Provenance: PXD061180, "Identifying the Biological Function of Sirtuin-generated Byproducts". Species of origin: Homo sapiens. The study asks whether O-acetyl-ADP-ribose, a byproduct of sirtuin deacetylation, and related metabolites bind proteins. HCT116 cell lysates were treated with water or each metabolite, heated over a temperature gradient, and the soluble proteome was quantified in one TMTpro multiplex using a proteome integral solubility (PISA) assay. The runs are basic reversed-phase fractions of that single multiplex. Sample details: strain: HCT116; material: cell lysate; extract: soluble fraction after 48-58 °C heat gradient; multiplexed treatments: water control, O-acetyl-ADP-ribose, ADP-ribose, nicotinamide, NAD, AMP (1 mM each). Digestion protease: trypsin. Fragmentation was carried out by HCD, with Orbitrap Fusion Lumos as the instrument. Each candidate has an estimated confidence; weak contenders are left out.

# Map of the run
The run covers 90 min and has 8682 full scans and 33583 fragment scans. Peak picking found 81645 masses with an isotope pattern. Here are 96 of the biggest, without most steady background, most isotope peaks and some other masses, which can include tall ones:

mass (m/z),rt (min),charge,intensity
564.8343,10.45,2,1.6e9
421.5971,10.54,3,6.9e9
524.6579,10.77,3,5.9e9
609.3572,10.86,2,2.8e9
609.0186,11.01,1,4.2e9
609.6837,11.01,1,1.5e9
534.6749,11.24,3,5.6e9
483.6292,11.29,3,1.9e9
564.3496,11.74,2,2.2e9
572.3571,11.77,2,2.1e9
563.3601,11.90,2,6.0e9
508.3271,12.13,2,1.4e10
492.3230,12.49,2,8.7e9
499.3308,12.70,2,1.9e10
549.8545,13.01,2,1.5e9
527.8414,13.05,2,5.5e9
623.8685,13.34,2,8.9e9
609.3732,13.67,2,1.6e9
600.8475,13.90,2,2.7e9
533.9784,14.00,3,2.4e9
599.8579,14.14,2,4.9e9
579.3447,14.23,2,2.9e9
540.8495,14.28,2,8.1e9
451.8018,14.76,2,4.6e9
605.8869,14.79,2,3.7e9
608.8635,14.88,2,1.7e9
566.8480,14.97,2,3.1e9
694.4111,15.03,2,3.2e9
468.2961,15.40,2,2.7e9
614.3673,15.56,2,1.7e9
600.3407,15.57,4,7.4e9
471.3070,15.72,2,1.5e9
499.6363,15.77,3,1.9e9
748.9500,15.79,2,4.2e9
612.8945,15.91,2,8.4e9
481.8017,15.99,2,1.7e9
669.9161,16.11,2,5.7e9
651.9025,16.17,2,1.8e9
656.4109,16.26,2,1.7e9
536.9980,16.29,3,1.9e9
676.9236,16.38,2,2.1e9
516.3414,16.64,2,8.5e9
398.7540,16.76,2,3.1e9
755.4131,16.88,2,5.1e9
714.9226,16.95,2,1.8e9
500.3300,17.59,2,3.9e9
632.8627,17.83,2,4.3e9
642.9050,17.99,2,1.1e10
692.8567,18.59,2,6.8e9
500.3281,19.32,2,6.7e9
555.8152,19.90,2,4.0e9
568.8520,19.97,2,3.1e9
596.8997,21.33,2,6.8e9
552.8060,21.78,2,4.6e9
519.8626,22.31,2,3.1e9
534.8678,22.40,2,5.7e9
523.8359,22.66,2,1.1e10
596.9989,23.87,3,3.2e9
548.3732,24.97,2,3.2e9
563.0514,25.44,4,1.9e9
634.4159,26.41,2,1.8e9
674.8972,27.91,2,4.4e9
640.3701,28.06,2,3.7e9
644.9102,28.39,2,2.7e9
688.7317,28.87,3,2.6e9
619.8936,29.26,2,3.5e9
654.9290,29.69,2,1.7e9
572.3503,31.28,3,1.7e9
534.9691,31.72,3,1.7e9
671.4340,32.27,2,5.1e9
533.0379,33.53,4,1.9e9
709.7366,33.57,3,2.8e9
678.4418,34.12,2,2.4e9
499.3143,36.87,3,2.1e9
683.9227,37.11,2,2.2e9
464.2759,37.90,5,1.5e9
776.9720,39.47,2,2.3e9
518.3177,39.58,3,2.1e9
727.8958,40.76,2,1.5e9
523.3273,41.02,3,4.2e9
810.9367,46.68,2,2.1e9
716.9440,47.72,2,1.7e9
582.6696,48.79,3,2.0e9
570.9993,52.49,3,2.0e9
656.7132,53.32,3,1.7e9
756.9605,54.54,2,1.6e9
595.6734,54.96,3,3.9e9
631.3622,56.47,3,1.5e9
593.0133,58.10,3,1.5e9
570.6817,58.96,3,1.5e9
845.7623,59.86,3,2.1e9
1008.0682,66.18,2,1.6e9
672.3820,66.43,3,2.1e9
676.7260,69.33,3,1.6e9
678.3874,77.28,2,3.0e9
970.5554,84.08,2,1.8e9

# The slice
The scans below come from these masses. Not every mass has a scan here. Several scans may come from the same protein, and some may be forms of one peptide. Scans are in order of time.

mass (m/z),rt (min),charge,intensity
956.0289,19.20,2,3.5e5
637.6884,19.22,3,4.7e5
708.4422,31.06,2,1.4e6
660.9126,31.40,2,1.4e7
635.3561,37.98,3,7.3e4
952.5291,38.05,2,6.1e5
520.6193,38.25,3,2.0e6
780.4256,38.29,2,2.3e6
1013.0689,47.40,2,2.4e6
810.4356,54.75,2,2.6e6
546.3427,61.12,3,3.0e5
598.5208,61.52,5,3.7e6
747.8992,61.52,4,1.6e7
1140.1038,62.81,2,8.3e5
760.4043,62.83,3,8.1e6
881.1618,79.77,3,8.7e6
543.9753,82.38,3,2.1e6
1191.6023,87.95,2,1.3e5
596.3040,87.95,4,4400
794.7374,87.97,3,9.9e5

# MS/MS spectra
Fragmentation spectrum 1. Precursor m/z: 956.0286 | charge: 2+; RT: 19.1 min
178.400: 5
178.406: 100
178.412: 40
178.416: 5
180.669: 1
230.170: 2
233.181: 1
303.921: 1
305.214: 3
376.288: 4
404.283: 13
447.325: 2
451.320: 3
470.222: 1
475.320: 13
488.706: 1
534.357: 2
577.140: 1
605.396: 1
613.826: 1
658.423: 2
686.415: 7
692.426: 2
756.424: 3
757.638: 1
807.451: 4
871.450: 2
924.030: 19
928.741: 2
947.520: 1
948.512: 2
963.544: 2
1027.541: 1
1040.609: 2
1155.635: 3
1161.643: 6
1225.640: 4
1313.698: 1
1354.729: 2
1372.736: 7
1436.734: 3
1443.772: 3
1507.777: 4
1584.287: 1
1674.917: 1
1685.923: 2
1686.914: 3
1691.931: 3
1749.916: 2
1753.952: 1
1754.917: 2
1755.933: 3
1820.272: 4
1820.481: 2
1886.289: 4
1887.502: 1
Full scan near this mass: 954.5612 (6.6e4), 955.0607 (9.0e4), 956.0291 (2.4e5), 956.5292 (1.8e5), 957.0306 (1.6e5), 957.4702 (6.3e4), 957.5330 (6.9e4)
Best match: [+304.2071]-VAPNPTGVDSAM[+15.9949]K[+304.2071] - confident, 99%
Source protein: Epidermal growth factor-like protein 7 (EGFL7, Q9UHF1)
Ions assigned:
| m/z | ion |
|---|---|
| 305.214 | tag ion |
| 376.288 | a1 |
| 404.283 | b1 |
| 447.325 | a2 |
| 451.320 | y1 |
| 470.222 | int PTGVD |
| 475.320 | b2 |
| 534.357 | y2-CH4SO |
| 605.396 | y3-CH4SO |
| 658.423 | a4 |
| 686.415 | b4 |
| 692.426 | y4-CH4SO |
| 756.424 | y4 |
| 807.451 | y5-CH4SO |
| 871.450 | y5 |
| 924.030 | parent-CH4SO++ |
| 947.520 | parent-NH3++ |
| 963.544 | y7-CH4SO |
| 1027.541 | y7 |
| 1040.609 | b8 |
| 1155.635 | b9 |
| 1161.643 | y9-CH4SO |
| 1225.640 | y9 |
| 1313.698 | b11 |
| 1372.736 | y11-CH4SO |
| 1436.734 | y11 |
| 1443.772 | y12-CH4SO |
| 1507.777 | y12 |

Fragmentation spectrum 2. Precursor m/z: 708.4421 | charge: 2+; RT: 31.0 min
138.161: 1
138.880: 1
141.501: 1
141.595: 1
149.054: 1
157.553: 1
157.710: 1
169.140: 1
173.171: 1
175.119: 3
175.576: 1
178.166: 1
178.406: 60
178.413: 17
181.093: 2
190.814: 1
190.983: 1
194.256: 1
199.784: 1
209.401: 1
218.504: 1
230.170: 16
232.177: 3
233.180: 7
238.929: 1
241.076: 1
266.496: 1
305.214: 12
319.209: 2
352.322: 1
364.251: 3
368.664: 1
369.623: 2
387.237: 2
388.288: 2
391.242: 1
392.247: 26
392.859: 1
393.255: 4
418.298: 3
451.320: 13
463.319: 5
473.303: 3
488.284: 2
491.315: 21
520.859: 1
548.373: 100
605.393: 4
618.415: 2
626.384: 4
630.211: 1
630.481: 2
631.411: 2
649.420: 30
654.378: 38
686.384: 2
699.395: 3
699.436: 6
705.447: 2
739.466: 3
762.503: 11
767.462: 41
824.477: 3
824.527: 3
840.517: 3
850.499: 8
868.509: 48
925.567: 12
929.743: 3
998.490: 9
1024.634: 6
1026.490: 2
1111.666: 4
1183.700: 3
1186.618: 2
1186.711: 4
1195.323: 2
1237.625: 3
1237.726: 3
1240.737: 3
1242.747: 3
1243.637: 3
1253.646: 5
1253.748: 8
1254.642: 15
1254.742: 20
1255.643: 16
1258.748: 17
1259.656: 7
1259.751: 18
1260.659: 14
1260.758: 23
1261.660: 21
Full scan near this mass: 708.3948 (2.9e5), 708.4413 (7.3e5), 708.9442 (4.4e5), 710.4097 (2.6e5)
Best match: [+304.2071]-SVYLTPK[+304.2071] - confident, 99%
Source protein: BTB/POZ domain-containing protein KCTD3 (KCTD3, Q9Y597) (or a close relative)
Ions assigned:
| m/z | ion |
|---|---|
| 305.214 | tag ion |
| 364.251 | a1 |
| 392.247 | b1 |
| 451.320 | y1 |
| 463.319 | a2 |
| 473.303 | b2-H2O |
| 491.315 | b2 |
| 548.373 | y2 |
| 626.384 | a3 |
| 631.411 | y3-H2O |
| 649.420 | y3 |
| 654.378 | b3 |
| 699.436 | parent-H2O++ |
| 739.466 | a4 |
| 762.503 | y4 |
| 767.462 | b4 |
| 840.517 | a5 |
| 850.499 | b5-H2O |
| 868.509 | b5 |
| 925.567 | y5 |
| 1024.634 | y6 |

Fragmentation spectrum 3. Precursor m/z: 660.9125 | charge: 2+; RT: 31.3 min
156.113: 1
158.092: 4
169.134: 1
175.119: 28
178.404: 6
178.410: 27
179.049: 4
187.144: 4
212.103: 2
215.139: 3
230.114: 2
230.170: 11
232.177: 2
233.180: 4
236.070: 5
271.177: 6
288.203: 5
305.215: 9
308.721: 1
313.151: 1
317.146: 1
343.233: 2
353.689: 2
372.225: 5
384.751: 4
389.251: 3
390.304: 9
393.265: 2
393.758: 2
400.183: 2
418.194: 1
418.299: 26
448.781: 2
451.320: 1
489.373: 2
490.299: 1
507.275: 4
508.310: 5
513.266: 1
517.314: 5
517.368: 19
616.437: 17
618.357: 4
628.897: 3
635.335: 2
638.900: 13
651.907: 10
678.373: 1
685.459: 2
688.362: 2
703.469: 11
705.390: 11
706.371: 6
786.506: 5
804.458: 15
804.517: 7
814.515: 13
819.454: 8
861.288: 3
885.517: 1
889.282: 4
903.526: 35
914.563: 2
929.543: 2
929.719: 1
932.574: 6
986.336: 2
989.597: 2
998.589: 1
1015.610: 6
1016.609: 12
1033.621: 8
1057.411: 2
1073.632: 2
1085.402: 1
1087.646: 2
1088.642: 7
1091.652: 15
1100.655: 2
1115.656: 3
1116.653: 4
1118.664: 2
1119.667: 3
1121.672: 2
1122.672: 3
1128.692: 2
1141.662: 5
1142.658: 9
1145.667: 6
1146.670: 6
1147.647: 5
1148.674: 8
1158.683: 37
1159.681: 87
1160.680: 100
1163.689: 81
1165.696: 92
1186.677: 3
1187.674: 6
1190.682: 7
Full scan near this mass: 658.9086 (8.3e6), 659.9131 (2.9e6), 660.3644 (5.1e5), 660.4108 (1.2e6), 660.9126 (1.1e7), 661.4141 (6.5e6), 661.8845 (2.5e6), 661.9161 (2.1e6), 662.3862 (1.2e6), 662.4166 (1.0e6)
Best match: [+304.2071]-IVSSIQTLR - fairly confident, 85% / anything else - doubtful, 15%
Source protein: Ephrin type-A receptor 6 (EPHA6, Q9UF33)
Ions assigned:
| m/z | ion |
|---|---|
| 158.092 | y1-NH3 |
| 175.119 | y1 |
| 271.177 | y2-NH3 |
| 288.203 | y2 |
| 305.215 | tag ion |
| 372.225 | y3-NH3 |
| 389.251 | y3 |
| 390.304 | a1 |
| 418.299 | b1 |
| 489.373 | a2 |
| 517.314 | y4 |
| 517.368 | b2 |
| 651.907 | parent-H2O++ |
| 786.506 | b5-H2O |
| 804.458 | y7 |
| 804.517 | b5 |
| 885.517 | y8-H2O |
| 903.526 | y8 |
| 914.563 | b6-H2O |
| 932.574 | b6 |
| 1015.610 | b7-H2O |
| 1033.621 | b7 |
| 1128.692 | b8-H2O |

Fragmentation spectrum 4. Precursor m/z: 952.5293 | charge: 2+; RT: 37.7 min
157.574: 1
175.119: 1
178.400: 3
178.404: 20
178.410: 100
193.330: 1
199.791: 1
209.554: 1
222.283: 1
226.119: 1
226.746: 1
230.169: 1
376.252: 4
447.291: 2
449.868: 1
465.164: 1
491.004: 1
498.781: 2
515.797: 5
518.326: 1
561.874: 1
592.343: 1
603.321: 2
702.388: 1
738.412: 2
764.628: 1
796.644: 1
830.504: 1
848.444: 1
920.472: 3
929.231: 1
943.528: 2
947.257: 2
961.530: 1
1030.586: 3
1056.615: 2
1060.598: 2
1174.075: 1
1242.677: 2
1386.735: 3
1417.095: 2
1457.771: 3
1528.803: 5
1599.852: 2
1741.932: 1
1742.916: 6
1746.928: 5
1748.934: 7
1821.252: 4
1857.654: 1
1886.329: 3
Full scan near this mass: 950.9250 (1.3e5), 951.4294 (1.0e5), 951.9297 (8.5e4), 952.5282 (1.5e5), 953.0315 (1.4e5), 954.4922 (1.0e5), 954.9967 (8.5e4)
Best match: [+304.2071]-AAAGSGEIVQLNVGGTR - fairly confident, 90%
Source protein: BTB/POZ domain-containing protein KCTD3 (KCTD3, Q9Y597)
Ions assigned:
| m/z | ion |
|---|---|
| 175.119 | y1 |
| 376.252 | b1 |
| 447.291 | b2 |
| 518.326 | b3 |
| 603.321 | y6 |
| 848.444 | b7 |
| 943.528 | y9 |
| 961.530 | b8 |
| 1056.615 | y10 |
| 1060.598 | b9 |
| 1242.677 | y12 |
| 1386.735 | y14 |
| 1457.771 | y15 |
| 1528.803 | y16 |

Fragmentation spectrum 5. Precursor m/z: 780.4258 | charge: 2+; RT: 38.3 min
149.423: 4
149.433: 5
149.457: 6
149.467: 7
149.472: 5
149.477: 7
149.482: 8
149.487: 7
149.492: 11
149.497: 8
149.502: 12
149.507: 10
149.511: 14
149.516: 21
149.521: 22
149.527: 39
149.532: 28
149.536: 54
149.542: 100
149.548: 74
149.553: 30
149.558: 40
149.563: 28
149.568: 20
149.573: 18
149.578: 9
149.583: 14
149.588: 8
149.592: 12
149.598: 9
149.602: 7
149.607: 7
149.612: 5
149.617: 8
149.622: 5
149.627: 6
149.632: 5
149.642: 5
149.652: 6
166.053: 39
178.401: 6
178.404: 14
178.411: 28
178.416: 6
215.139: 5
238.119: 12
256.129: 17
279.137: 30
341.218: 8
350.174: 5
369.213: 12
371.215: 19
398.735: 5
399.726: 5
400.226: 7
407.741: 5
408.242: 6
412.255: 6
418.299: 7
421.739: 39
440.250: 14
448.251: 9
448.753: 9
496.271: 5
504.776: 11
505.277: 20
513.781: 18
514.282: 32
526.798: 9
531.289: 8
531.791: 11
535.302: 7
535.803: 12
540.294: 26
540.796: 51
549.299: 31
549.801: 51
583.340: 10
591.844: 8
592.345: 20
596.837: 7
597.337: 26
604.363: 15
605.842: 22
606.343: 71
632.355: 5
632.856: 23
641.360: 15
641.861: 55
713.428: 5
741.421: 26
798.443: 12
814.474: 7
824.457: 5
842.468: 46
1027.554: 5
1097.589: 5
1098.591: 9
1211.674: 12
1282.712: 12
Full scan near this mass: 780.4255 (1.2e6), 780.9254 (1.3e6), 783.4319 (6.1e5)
Best match: [+304.2071]-IGEHTPSALAIM[+15.9949] - confident, 99%
Source protein: Fructose-bisphosphate aldolase A (ALDOA, P04075)
Ions assigned:
| m/z | ion |
|---|---|
| 166.053 | y1 |
| 215.139 | y2-CH4SO |
| 279.137 | y2 |
| 350.174 | y3 |
| 418.299 | b1 |
| 504.776 | b7-H2O++ |
| 513.781 | b7++ |
| 540.294 | b8-H2O++ |
| 549.299 | b8++ |
| 596.837 | b9-H2O++ |
| 604.363 | b3 |
| 605.842 | b9++ |
| 632.355 | b10-H2O++ |
| 641.360 | b10++ |
| 713.428 | a4 |
| 741.421 | b4 |
| 814.474 | a5 |
| 824.457 | b5-H2O |
| 842.468 | b5 |
| 1097.589 | b8 |

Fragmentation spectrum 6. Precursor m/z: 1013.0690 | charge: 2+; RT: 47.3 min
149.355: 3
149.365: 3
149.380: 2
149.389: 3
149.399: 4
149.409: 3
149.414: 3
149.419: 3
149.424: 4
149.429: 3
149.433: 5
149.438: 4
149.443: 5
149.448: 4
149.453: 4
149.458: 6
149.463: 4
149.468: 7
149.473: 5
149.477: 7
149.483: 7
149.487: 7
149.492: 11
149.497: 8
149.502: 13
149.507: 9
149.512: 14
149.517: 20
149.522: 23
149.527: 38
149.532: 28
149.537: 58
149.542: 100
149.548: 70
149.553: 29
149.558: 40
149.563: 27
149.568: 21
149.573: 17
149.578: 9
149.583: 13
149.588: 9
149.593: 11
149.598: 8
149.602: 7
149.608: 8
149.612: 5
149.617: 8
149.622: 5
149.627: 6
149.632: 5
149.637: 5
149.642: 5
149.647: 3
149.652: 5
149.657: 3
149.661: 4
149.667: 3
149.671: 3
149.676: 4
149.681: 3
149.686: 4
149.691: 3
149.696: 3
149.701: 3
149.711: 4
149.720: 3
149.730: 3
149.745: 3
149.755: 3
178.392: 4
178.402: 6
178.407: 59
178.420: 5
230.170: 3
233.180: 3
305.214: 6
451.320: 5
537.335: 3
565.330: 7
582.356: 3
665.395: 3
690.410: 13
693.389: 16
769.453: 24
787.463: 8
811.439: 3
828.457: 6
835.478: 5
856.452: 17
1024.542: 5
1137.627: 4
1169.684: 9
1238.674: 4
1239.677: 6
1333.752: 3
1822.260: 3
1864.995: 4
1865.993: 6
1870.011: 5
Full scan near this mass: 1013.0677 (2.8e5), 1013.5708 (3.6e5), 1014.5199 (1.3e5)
Best match: [+304.2071]-PYQYPALTPE[-18.0106]QK[+304.2071] - tentative, 40% / anything else - tentative, 60%
Source protein: Fructose-bisphosphate aldolase A (ALDOA, P04075), if the peptide is right
Ions assigned:
| m/z | ion |
|---|---|
| 305.214 | tag ion |
| 451.320 | y1 |
| 537.335 | a2 |
| 565.330 | b2 |
| 665.395 | a3 |
| 690.410 | y3 |
| 693.389 | b3 |
| 769.453 | y4-H2O |
| 787.463 | y4 |
| 828.457 | a4 |
| 856.452 | b4 |
| 1024.542 | b6 |
| 1137.627 | b7 |
| 1169.684 | y8 |
| 1238.674 | b8 |

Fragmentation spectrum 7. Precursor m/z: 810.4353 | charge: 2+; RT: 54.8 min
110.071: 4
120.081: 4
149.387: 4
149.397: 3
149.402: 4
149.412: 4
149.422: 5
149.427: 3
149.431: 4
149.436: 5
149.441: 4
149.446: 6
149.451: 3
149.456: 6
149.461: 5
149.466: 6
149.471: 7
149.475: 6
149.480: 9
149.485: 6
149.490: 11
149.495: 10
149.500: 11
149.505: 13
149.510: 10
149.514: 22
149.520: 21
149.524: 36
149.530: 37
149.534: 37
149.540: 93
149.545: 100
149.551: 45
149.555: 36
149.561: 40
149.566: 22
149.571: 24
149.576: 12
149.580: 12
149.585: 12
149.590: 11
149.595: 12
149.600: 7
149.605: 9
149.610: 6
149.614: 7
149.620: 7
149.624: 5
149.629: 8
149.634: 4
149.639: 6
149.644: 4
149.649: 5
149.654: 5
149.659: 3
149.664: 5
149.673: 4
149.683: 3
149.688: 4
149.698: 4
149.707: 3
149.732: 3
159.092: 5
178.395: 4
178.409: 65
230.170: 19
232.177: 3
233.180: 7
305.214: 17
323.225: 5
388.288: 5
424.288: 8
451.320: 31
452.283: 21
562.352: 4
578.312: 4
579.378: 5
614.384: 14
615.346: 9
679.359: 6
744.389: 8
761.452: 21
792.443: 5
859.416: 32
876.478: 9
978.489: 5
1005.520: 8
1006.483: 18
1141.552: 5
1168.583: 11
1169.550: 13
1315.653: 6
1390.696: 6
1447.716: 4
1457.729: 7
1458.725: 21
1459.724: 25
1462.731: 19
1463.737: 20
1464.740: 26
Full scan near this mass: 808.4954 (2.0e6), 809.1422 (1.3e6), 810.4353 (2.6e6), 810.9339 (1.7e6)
Best match: [+304.2071]-FYEDFYK[+304.2071] - confident, 99%
Source protein: GATOR1 complex protein DEPDC5 (DEPDC5, O75140)
Ions assigned:
| m/z | ion |
|---|---|
| 120.081 | Imm-F |
| 305.214 | tag ion |
| 424.288 | a1 |
| 451.320 | y1 |
| 452.283 | b1 |
| 614.384 | y2 |
| 615.346 | b2 |
| 744.389 | b3 |
| 761.452 | y3 |
| 859.416 | b4 |
| 876.478 | y4 |
| 978.489 | a5 |
| 1005.520 | y5 |
| 1006.483 | b5 |
| 1141.552 | a6 |
| 1168.583 | y6 |
| 1169.550 | b6 |

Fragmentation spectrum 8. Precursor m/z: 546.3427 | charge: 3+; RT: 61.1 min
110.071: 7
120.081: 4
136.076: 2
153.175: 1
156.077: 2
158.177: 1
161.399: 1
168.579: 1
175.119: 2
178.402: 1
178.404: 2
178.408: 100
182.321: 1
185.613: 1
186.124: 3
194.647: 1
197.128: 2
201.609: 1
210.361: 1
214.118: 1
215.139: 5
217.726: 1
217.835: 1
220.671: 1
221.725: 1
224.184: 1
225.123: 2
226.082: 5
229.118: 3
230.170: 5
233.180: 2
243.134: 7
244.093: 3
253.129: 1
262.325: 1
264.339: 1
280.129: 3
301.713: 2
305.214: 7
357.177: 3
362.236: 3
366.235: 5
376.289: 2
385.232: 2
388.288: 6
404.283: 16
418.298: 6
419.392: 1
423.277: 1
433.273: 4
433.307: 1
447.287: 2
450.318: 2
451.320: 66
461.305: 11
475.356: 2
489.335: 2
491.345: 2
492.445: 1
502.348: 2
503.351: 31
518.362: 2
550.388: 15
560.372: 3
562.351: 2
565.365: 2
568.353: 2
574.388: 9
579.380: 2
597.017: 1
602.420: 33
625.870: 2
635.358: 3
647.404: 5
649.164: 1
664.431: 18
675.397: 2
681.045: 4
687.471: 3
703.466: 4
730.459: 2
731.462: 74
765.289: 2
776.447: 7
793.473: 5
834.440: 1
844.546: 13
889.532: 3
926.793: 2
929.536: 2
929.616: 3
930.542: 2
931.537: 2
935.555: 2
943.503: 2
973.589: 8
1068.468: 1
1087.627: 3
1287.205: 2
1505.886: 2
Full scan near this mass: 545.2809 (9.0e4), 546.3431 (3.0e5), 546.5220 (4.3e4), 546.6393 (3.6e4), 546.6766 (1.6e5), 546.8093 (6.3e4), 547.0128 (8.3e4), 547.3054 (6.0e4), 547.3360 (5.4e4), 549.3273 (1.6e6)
Best match: [+304.2071]-VVVELENVK[+304.2071] - confident, 99%
Source protein: Centrosomal protein of 135 kDa (CEP135, Q66GS9)
Ions assigned:
| m/z | ion |
|---|---|
| 186.124 | int NV-CO |
| 214.118 | int NV |
| 215.139 | int EL-CO |
| 225.123 | int EL-H2O |
| 226.082 | int EN-H2O |
| 229.118 | int VE |
| 243.134 | int EL |
| 244.093 | int EN |
| 305.214 | tag ion |
| 357.177 | int LEN |
| 376.289 | a1 |
| 404.283 | b1 |
| 433.307 | y1-H2O |
| 451.320 | y1 |
| 475.356 | a2 |
| 503.351 | b2 |
| 550.388 | y2 |
| 602.420 | b3 |
| 647.404 | y3-NH3 |
| 664.431 | y3 |
| 703.466 | a4 |
| 731.462 | b4 |
| 776.447 | y4-NH3 |
| 793.473 | y4 |
| 844.546 | b5 |
| 889.532 | y5-NH3 |
| 973.589 | b6 |
| 1087.627 | b7 |

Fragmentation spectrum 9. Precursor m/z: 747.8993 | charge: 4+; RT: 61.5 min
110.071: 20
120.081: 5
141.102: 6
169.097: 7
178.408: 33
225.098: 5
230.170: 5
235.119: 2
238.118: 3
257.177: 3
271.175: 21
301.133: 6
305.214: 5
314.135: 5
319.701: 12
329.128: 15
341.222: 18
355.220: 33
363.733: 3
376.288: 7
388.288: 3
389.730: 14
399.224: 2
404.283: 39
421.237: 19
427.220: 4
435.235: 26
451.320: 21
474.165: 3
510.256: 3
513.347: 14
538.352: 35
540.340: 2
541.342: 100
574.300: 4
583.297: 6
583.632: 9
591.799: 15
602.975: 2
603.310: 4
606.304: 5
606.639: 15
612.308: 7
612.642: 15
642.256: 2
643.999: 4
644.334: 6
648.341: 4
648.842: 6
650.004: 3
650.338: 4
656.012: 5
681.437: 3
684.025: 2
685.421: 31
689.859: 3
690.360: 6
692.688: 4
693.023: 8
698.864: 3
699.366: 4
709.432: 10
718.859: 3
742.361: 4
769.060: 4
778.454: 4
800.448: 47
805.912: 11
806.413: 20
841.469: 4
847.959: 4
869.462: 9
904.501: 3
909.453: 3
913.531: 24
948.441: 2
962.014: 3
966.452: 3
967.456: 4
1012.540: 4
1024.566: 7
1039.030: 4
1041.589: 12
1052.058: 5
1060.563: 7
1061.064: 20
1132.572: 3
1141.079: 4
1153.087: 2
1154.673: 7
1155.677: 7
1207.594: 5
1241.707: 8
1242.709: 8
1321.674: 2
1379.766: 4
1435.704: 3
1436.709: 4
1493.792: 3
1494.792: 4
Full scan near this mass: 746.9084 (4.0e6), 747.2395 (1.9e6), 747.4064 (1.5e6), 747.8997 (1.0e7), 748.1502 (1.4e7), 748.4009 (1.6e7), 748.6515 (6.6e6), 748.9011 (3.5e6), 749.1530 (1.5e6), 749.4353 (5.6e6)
Best match: [+304.2071]-VHPAC[+57.0215]PTDLTVDHSLQIDFSK[+304.2071] - confident, 99%
Source protein: Iron-responsive element-binding protein 2 (IREB2, P48200)
Ions assigned:
| m/z | ion |
|---|---|
| 110.071 | Imm-H |
| 120.081 | Imm-F |
| 141.102 | int PA-CO |
| 169.097 | int PA |
| 225.098 | int HS |
| 235.119 | int HP |
| 271.175 | b2++ |
| 305.214 | tag ion |
| 314.135 | int PTD |
| 319.701 | b3++ |
| 329.128 | int PAC[+57.0215] |
| 355.220 | b4++ |
| 376.288 | a1 |
| 404.283 | b1 |
| 427.220 | int PTDL |
| 435.235 | b5++ |
| 451.320 | y1 |
| 474.165 | int C[+57.0215]PTD |
| 513.347 | a2 |
| 538.352 | y2 |
| 541.342 | b2 |
| 583.297 | b13+++ |
| 583.632 | b13+++ M+1 |
| 591.799 | b8++ |
| 612.308 | b14+++ |
| 612.642 | b14+++ M+1 |
| 642.256 | int PAC[+57.0215]PTD |
| 648.341 | b9++ |
| 648.842 | b9++ M+1 |
| 650.004 | b15+++ |
| 650.338 | b15+++ M+1 |
| 681.437 | a4 |
| 685.421 | y3 |
| 689.859 | b10-H2O++ |
| 692.688 | b16+++ |
| 693.023 | b16+++ M+1 |
| 698.864 | b10++ |
| 699.366 | b10++ M+1 |
| 709.432 | b4 |
| 800.448 | y4 |
| 805.912 | b12++ |
| 806.413 | b12++ M+1 |
| 841.469 | a5 |
| 869.462 | b5 |
| 913.531 | y5 |
| 1024.566 | y6-NH3 |
| 1041.589 | y6 |
| 1052.058 | y16-NH3++ |
| 1060.563 | y16++ |
| 1154.673 | y7 |
| 1155.677 | y7 M+1 |
| 1241.707 | y8 |
| 1242.709 | y8 M+1 |
| 1493.792 | y10 |
| 1494.792 | parent++ |

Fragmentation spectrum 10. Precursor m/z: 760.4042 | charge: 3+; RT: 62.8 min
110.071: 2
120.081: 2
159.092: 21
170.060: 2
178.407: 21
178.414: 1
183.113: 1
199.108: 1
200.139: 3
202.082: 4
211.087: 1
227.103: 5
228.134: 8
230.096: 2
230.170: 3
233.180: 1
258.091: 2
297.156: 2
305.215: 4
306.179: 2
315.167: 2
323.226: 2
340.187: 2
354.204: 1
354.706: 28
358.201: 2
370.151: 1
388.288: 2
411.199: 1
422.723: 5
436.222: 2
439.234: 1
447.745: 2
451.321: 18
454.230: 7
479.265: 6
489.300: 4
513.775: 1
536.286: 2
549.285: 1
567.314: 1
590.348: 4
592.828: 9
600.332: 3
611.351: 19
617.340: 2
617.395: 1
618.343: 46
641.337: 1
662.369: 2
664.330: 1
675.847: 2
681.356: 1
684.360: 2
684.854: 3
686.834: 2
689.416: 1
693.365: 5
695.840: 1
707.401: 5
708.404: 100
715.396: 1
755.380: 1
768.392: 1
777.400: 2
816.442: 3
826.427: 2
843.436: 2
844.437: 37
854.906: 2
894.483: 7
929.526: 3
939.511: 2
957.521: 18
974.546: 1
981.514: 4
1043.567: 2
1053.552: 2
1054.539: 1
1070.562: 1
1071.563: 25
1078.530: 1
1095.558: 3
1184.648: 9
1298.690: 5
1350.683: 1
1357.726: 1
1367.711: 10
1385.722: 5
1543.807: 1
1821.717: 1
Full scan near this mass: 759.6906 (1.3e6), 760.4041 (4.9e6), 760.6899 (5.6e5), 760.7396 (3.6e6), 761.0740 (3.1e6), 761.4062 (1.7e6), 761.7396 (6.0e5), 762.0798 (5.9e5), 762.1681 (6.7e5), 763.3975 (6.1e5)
Best match: [+304.2071]-PSEPELNLNSWPC[+57.0215]K[+304.2071] - confident, 99%
Source protein: Phosphatase and actin regulator 4 (PHACTR4, Q8IZ21)
Ions assigned:
| m/z | ion |
|---|---|
| 159.092 | Imm-W |
| 199.108 | int EP-CO |
| 200.139 | int LN-CO |
| 202.082 | int NS |
| 227.103 | int EP |
| 228.134 | int LN |
| 230.096 | int PC[+57.0215]-CO |
| 258.091 | int PC[+57.0215] |
| 297.156 | int LNS-H2O |
| 305.215 | tag ion |
| 306.179 | y2++ |
| 315.167 | int LNS |
| 340.187 | int PEL |
| 354.706 | y3++ |
| 439.234 | y4-NH3++ |
| 447.745 | y4++ |
| 451.321 | y1 |
| 454.230 | int PELN |
| 489.300 | b2 |
| 567.314 | int PELNL |
| 590.348 | a3 |
| 600.332 | b3-H2O |
| 611.351 | y2 |
| 618.343 | b3 |
| 681.356 | int PELNLN |
| 708.404 | y3 |
| 715.396 | b4 |
| 816.442 | a5 |
| 826.427 | b5-H2O |
| 844.437 | b5 |
| 894.483 | y4 |
| 929.526 | a6 |
| 939.511 | b6-H2O |
| 957.521 | b6 |
| 981.514 | y5 |
| 1043.567 | a7 |
| 1053.552 | b7-H2O |
| 1054.539 | b7-NH3 |
| 1071.563 | b7 |
| 1078.530 | y6-NH3 |
| 1095.558 | y6 |
| 1184.648 | b8 |
| 1298.690 | b9 |
| 1357.726 | a10 |
| 1367.711 | b10-H2O |
| 1385.722 | b10 |

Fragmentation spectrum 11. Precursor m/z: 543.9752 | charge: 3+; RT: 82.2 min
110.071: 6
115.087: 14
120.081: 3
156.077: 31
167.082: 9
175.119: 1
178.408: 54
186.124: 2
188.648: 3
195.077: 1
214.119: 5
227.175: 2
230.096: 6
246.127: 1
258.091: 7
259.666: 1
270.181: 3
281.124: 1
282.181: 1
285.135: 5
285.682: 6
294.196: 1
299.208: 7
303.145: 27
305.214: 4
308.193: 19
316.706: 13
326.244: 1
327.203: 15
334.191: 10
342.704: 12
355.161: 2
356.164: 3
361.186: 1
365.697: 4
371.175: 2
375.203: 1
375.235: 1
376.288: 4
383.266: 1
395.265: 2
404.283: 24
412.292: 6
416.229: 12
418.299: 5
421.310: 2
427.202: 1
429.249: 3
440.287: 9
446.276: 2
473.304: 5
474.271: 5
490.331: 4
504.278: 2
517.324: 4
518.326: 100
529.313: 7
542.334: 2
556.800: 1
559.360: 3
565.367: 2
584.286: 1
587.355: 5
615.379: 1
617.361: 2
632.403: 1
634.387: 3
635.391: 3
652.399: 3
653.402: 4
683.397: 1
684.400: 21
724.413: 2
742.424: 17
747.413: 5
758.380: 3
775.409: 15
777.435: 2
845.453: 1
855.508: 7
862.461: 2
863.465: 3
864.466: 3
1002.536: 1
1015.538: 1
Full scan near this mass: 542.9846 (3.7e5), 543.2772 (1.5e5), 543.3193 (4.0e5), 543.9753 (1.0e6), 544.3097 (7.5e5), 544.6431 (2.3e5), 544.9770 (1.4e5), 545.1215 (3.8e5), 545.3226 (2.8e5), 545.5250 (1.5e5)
Best match: [+304.2071]-VNPC[+57.0215]IGGVILFH - confident, 99%
Source protein: Fructose-bisphosphate aldolase A (ALDOA, P04075)
Ions assigned:
| m/z | ion |
|---|---|
| 110.071 | Imm-H |
| 120.081 | Imm-F |
| 156.077 | y1 |
| 214.119 | int GGV |
| 227.175 | int IL |
| 230.096 | int PC[+57.0215]-CO |
| 258.091 | int PC[+57.0215] |
| 270.181 | int GVI |
| 285.135 | y2-H2O |
| 303.145 | y2 |
| 305.214 | tag ion |
| 326.244 | int VIL |
| 327.203 | int IGGV |
| 371.175 | int PC[+57.0215]I |
| 376.288 | a1 |
| 383.266 | int GVIL |
| 404.283 | b1 |
| 416.229 | y3 |
| 490.331 | a2 |
| 518.326 | b2 |
| 529.313 | y4 |
| 556.800 | y10++ |
| 584.286 | int PC[+57.0215]IGGV |
| 615.379 | b3 |
| 742.424 | y7 |
| 747.413 | a4 |
| 758.380 | b4-NH3 |
| 775.409 | b4 |
| 855.508 | y8 |
| 1002.536 | b7 |
| 1015.538 | y9 |

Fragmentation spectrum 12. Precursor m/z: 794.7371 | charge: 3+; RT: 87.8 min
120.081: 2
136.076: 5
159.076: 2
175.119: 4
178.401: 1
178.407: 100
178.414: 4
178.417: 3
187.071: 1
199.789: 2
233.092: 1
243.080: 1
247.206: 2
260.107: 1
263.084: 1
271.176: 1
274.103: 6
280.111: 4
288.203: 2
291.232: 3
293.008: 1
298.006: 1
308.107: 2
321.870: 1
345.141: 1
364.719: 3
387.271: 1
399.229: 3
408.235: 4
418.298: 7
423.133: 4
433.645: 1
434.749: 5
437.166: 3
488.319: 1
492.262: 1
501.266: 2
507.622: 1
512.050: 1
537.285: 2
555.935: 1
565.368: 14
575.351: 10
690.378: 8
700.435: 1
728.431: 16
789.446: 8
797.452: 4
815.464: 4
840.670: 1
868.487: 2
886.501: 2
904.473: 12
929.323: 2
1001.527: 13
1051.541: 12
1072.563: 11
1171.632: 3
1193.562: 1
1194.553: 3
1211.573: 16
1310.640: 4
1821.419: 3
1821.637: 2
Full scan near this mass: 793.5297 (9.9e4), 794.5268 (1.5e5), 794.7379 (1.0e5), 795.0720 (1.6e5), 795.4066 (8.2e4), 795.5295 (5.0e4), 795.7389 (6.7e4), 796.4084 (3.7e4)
Best match: [+304.2071]-LFYSADAVC[+57.0215]FDVDSTVIR - confident, 99%
Source protein: Phosphoserine phosphatase (PSPH, P78330)
Ions assigned:
| m/z | ion |
|---|---|
| 120.081 | Imm-F |
| 136.076 | Imm-Y |
| 159.076 | int SA |
| 175.119 | y1 |
| 187.071 | int AD |
| 260.107 | int VC[+57.0215] |
| 271.176 | y2-NH3 |
| 274.103 | int SAD |
| 280.111 | int C[+57.0215]F-CO |
| 288.203 | y2 |
| 308.107 | int C[+57.0215]F |
| 345.141 | int SADA |
| 387.271 | y3 |
| 418.298 | b1 |
| 423.133 | int C[+57.0215]FD |
| 437.166 | int YSAD |
| 488.319 | y4 |
| 565.368 | b2 |
| 575.351 | y5 |
| 690.378 | y6 |
| 700.435 | a3 |
| 728.431 | b3 |
| 789.446 | y7 |
| 797.452 | b4-H2O |
| 815.464 | b4 |
| 868.487 | b5-H2O |
| 886.501 | b5 |
| 904.473 | y8 |
| 1001.527 | b6 |
| 1051.541 | y9 |
| 1072.563 | b7 |
| 1171.632 | b8 |
| 1193.562 | y10-H2O |
| 1194.553 | y10-NH3 |
| 1211.573 | y10 |
| 1310.640 | y11 |

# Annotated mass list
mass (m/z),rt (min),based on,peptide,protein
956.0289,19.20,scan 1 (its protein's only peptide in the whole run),[+304.2071]-VAPNPTGVDSAM[+15.9949]K[+304.2071],EGFL7 (rests on one peptide)
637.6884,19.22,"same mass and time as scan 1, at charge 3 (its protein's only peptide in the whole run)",[+304.2071]-VAPNPTGVDSAM[+15.9949]K[+304.2071],EGFL7 (rests on one peptide)
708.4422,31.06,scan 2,[+304.2071]-SVYLTPK[+304.2071],KCTD3 (or a close relative)
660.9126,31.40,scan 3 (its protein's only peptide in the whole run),[+304.2071]-IVSSIQTLR,EPHA6 (rests on one peptide)
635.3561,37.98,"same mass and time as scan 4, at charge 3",[+304.2071]-AAAGSGEIVQLNVGGTR,KCTD3
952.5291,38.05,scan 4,[+304.2071]-AAAGSGEIVQLNVGGTR,KCTD3
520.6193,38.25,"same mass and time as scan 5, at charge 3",[+304.2071]-IGEHTPSALAIM[+15.9949],ALDOA
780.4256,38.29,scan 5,[+304.2071]-IGEHTPSALAIM[+15.9949],ALDOA
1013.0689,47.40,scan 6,[+304.2071]-PYQYPALTPE[-18.0106]QK[+304.2071] (only a guess),"ALDOA, if the peptide is right"
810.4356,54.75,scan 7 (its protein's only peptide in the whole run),[+304.2071]-FYEDFYK[+304.2071],DEPDC5 (rests on one peptide)
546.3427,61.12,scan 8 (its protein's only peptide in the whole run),[+304.2071]-VVVELENVK[+304.2071],CEP135 (rests on one peptide)
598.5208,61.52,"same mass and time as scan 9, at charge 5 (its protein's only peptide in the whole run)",[+304.2071]-VHPAC[+57.0215]PTDLTVDHSLQIDFSK[+304.2071],IREB2 (rests on one peptide)
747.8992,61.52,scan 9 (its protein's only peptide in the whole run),[+304.2071]-VHPAC[+57.0215]PTDLTVDHSLQIDFSK[+304.2071],IREB2 (rests on one peptide)
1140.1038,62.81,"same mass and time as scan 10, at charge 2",[+304.2071]-PSEPELNLNSWPC[+57.0215]K[+304.2071],PHACTR4
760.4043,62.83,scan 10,[+304.2071]-PSEPELNLNSWPC[+57.0215]K[+304.2071],PHACTR4
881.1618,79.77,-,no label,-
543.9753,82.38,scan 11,[+304.2071]-VNPC[+57.0215]IGGVILFH,ALDOA
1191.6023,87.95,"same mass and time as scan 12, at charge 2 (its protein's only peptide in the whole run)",[+304.2071]-LFYSADAVC[+57.0215]FDVDSTVIR,PSPH (rests on one peptide)
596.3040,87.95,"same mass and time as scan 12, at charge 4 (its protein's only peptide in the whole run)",[+304.2071]-LFYSADAVC[+57.0215]FDVDSTVIR,PSPH (rests on one peptide)
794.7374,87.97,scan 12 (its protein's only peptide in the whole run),[+304.2071]-LFYSADAVC[+57.0215]FDVDSTVIR,PSPH (rests on one peptide)

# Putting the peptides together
- Scans 2 and 4: 2 peptides of BTB/POZ domain-containing protein KCTD3 (KCTD3, Q9Y597). These scans cover residues 12-28 and 372-378 of its 815 residues. 1 of the peptides could also come from a close relative.
- Scans 5 and 11: 2 peptides of Fructose-bisphosphate aldolase A (ALDOA, P04075). These scans cover residues 70-81 and 154-165 of its 364 residues. Scan 6 may belong here too.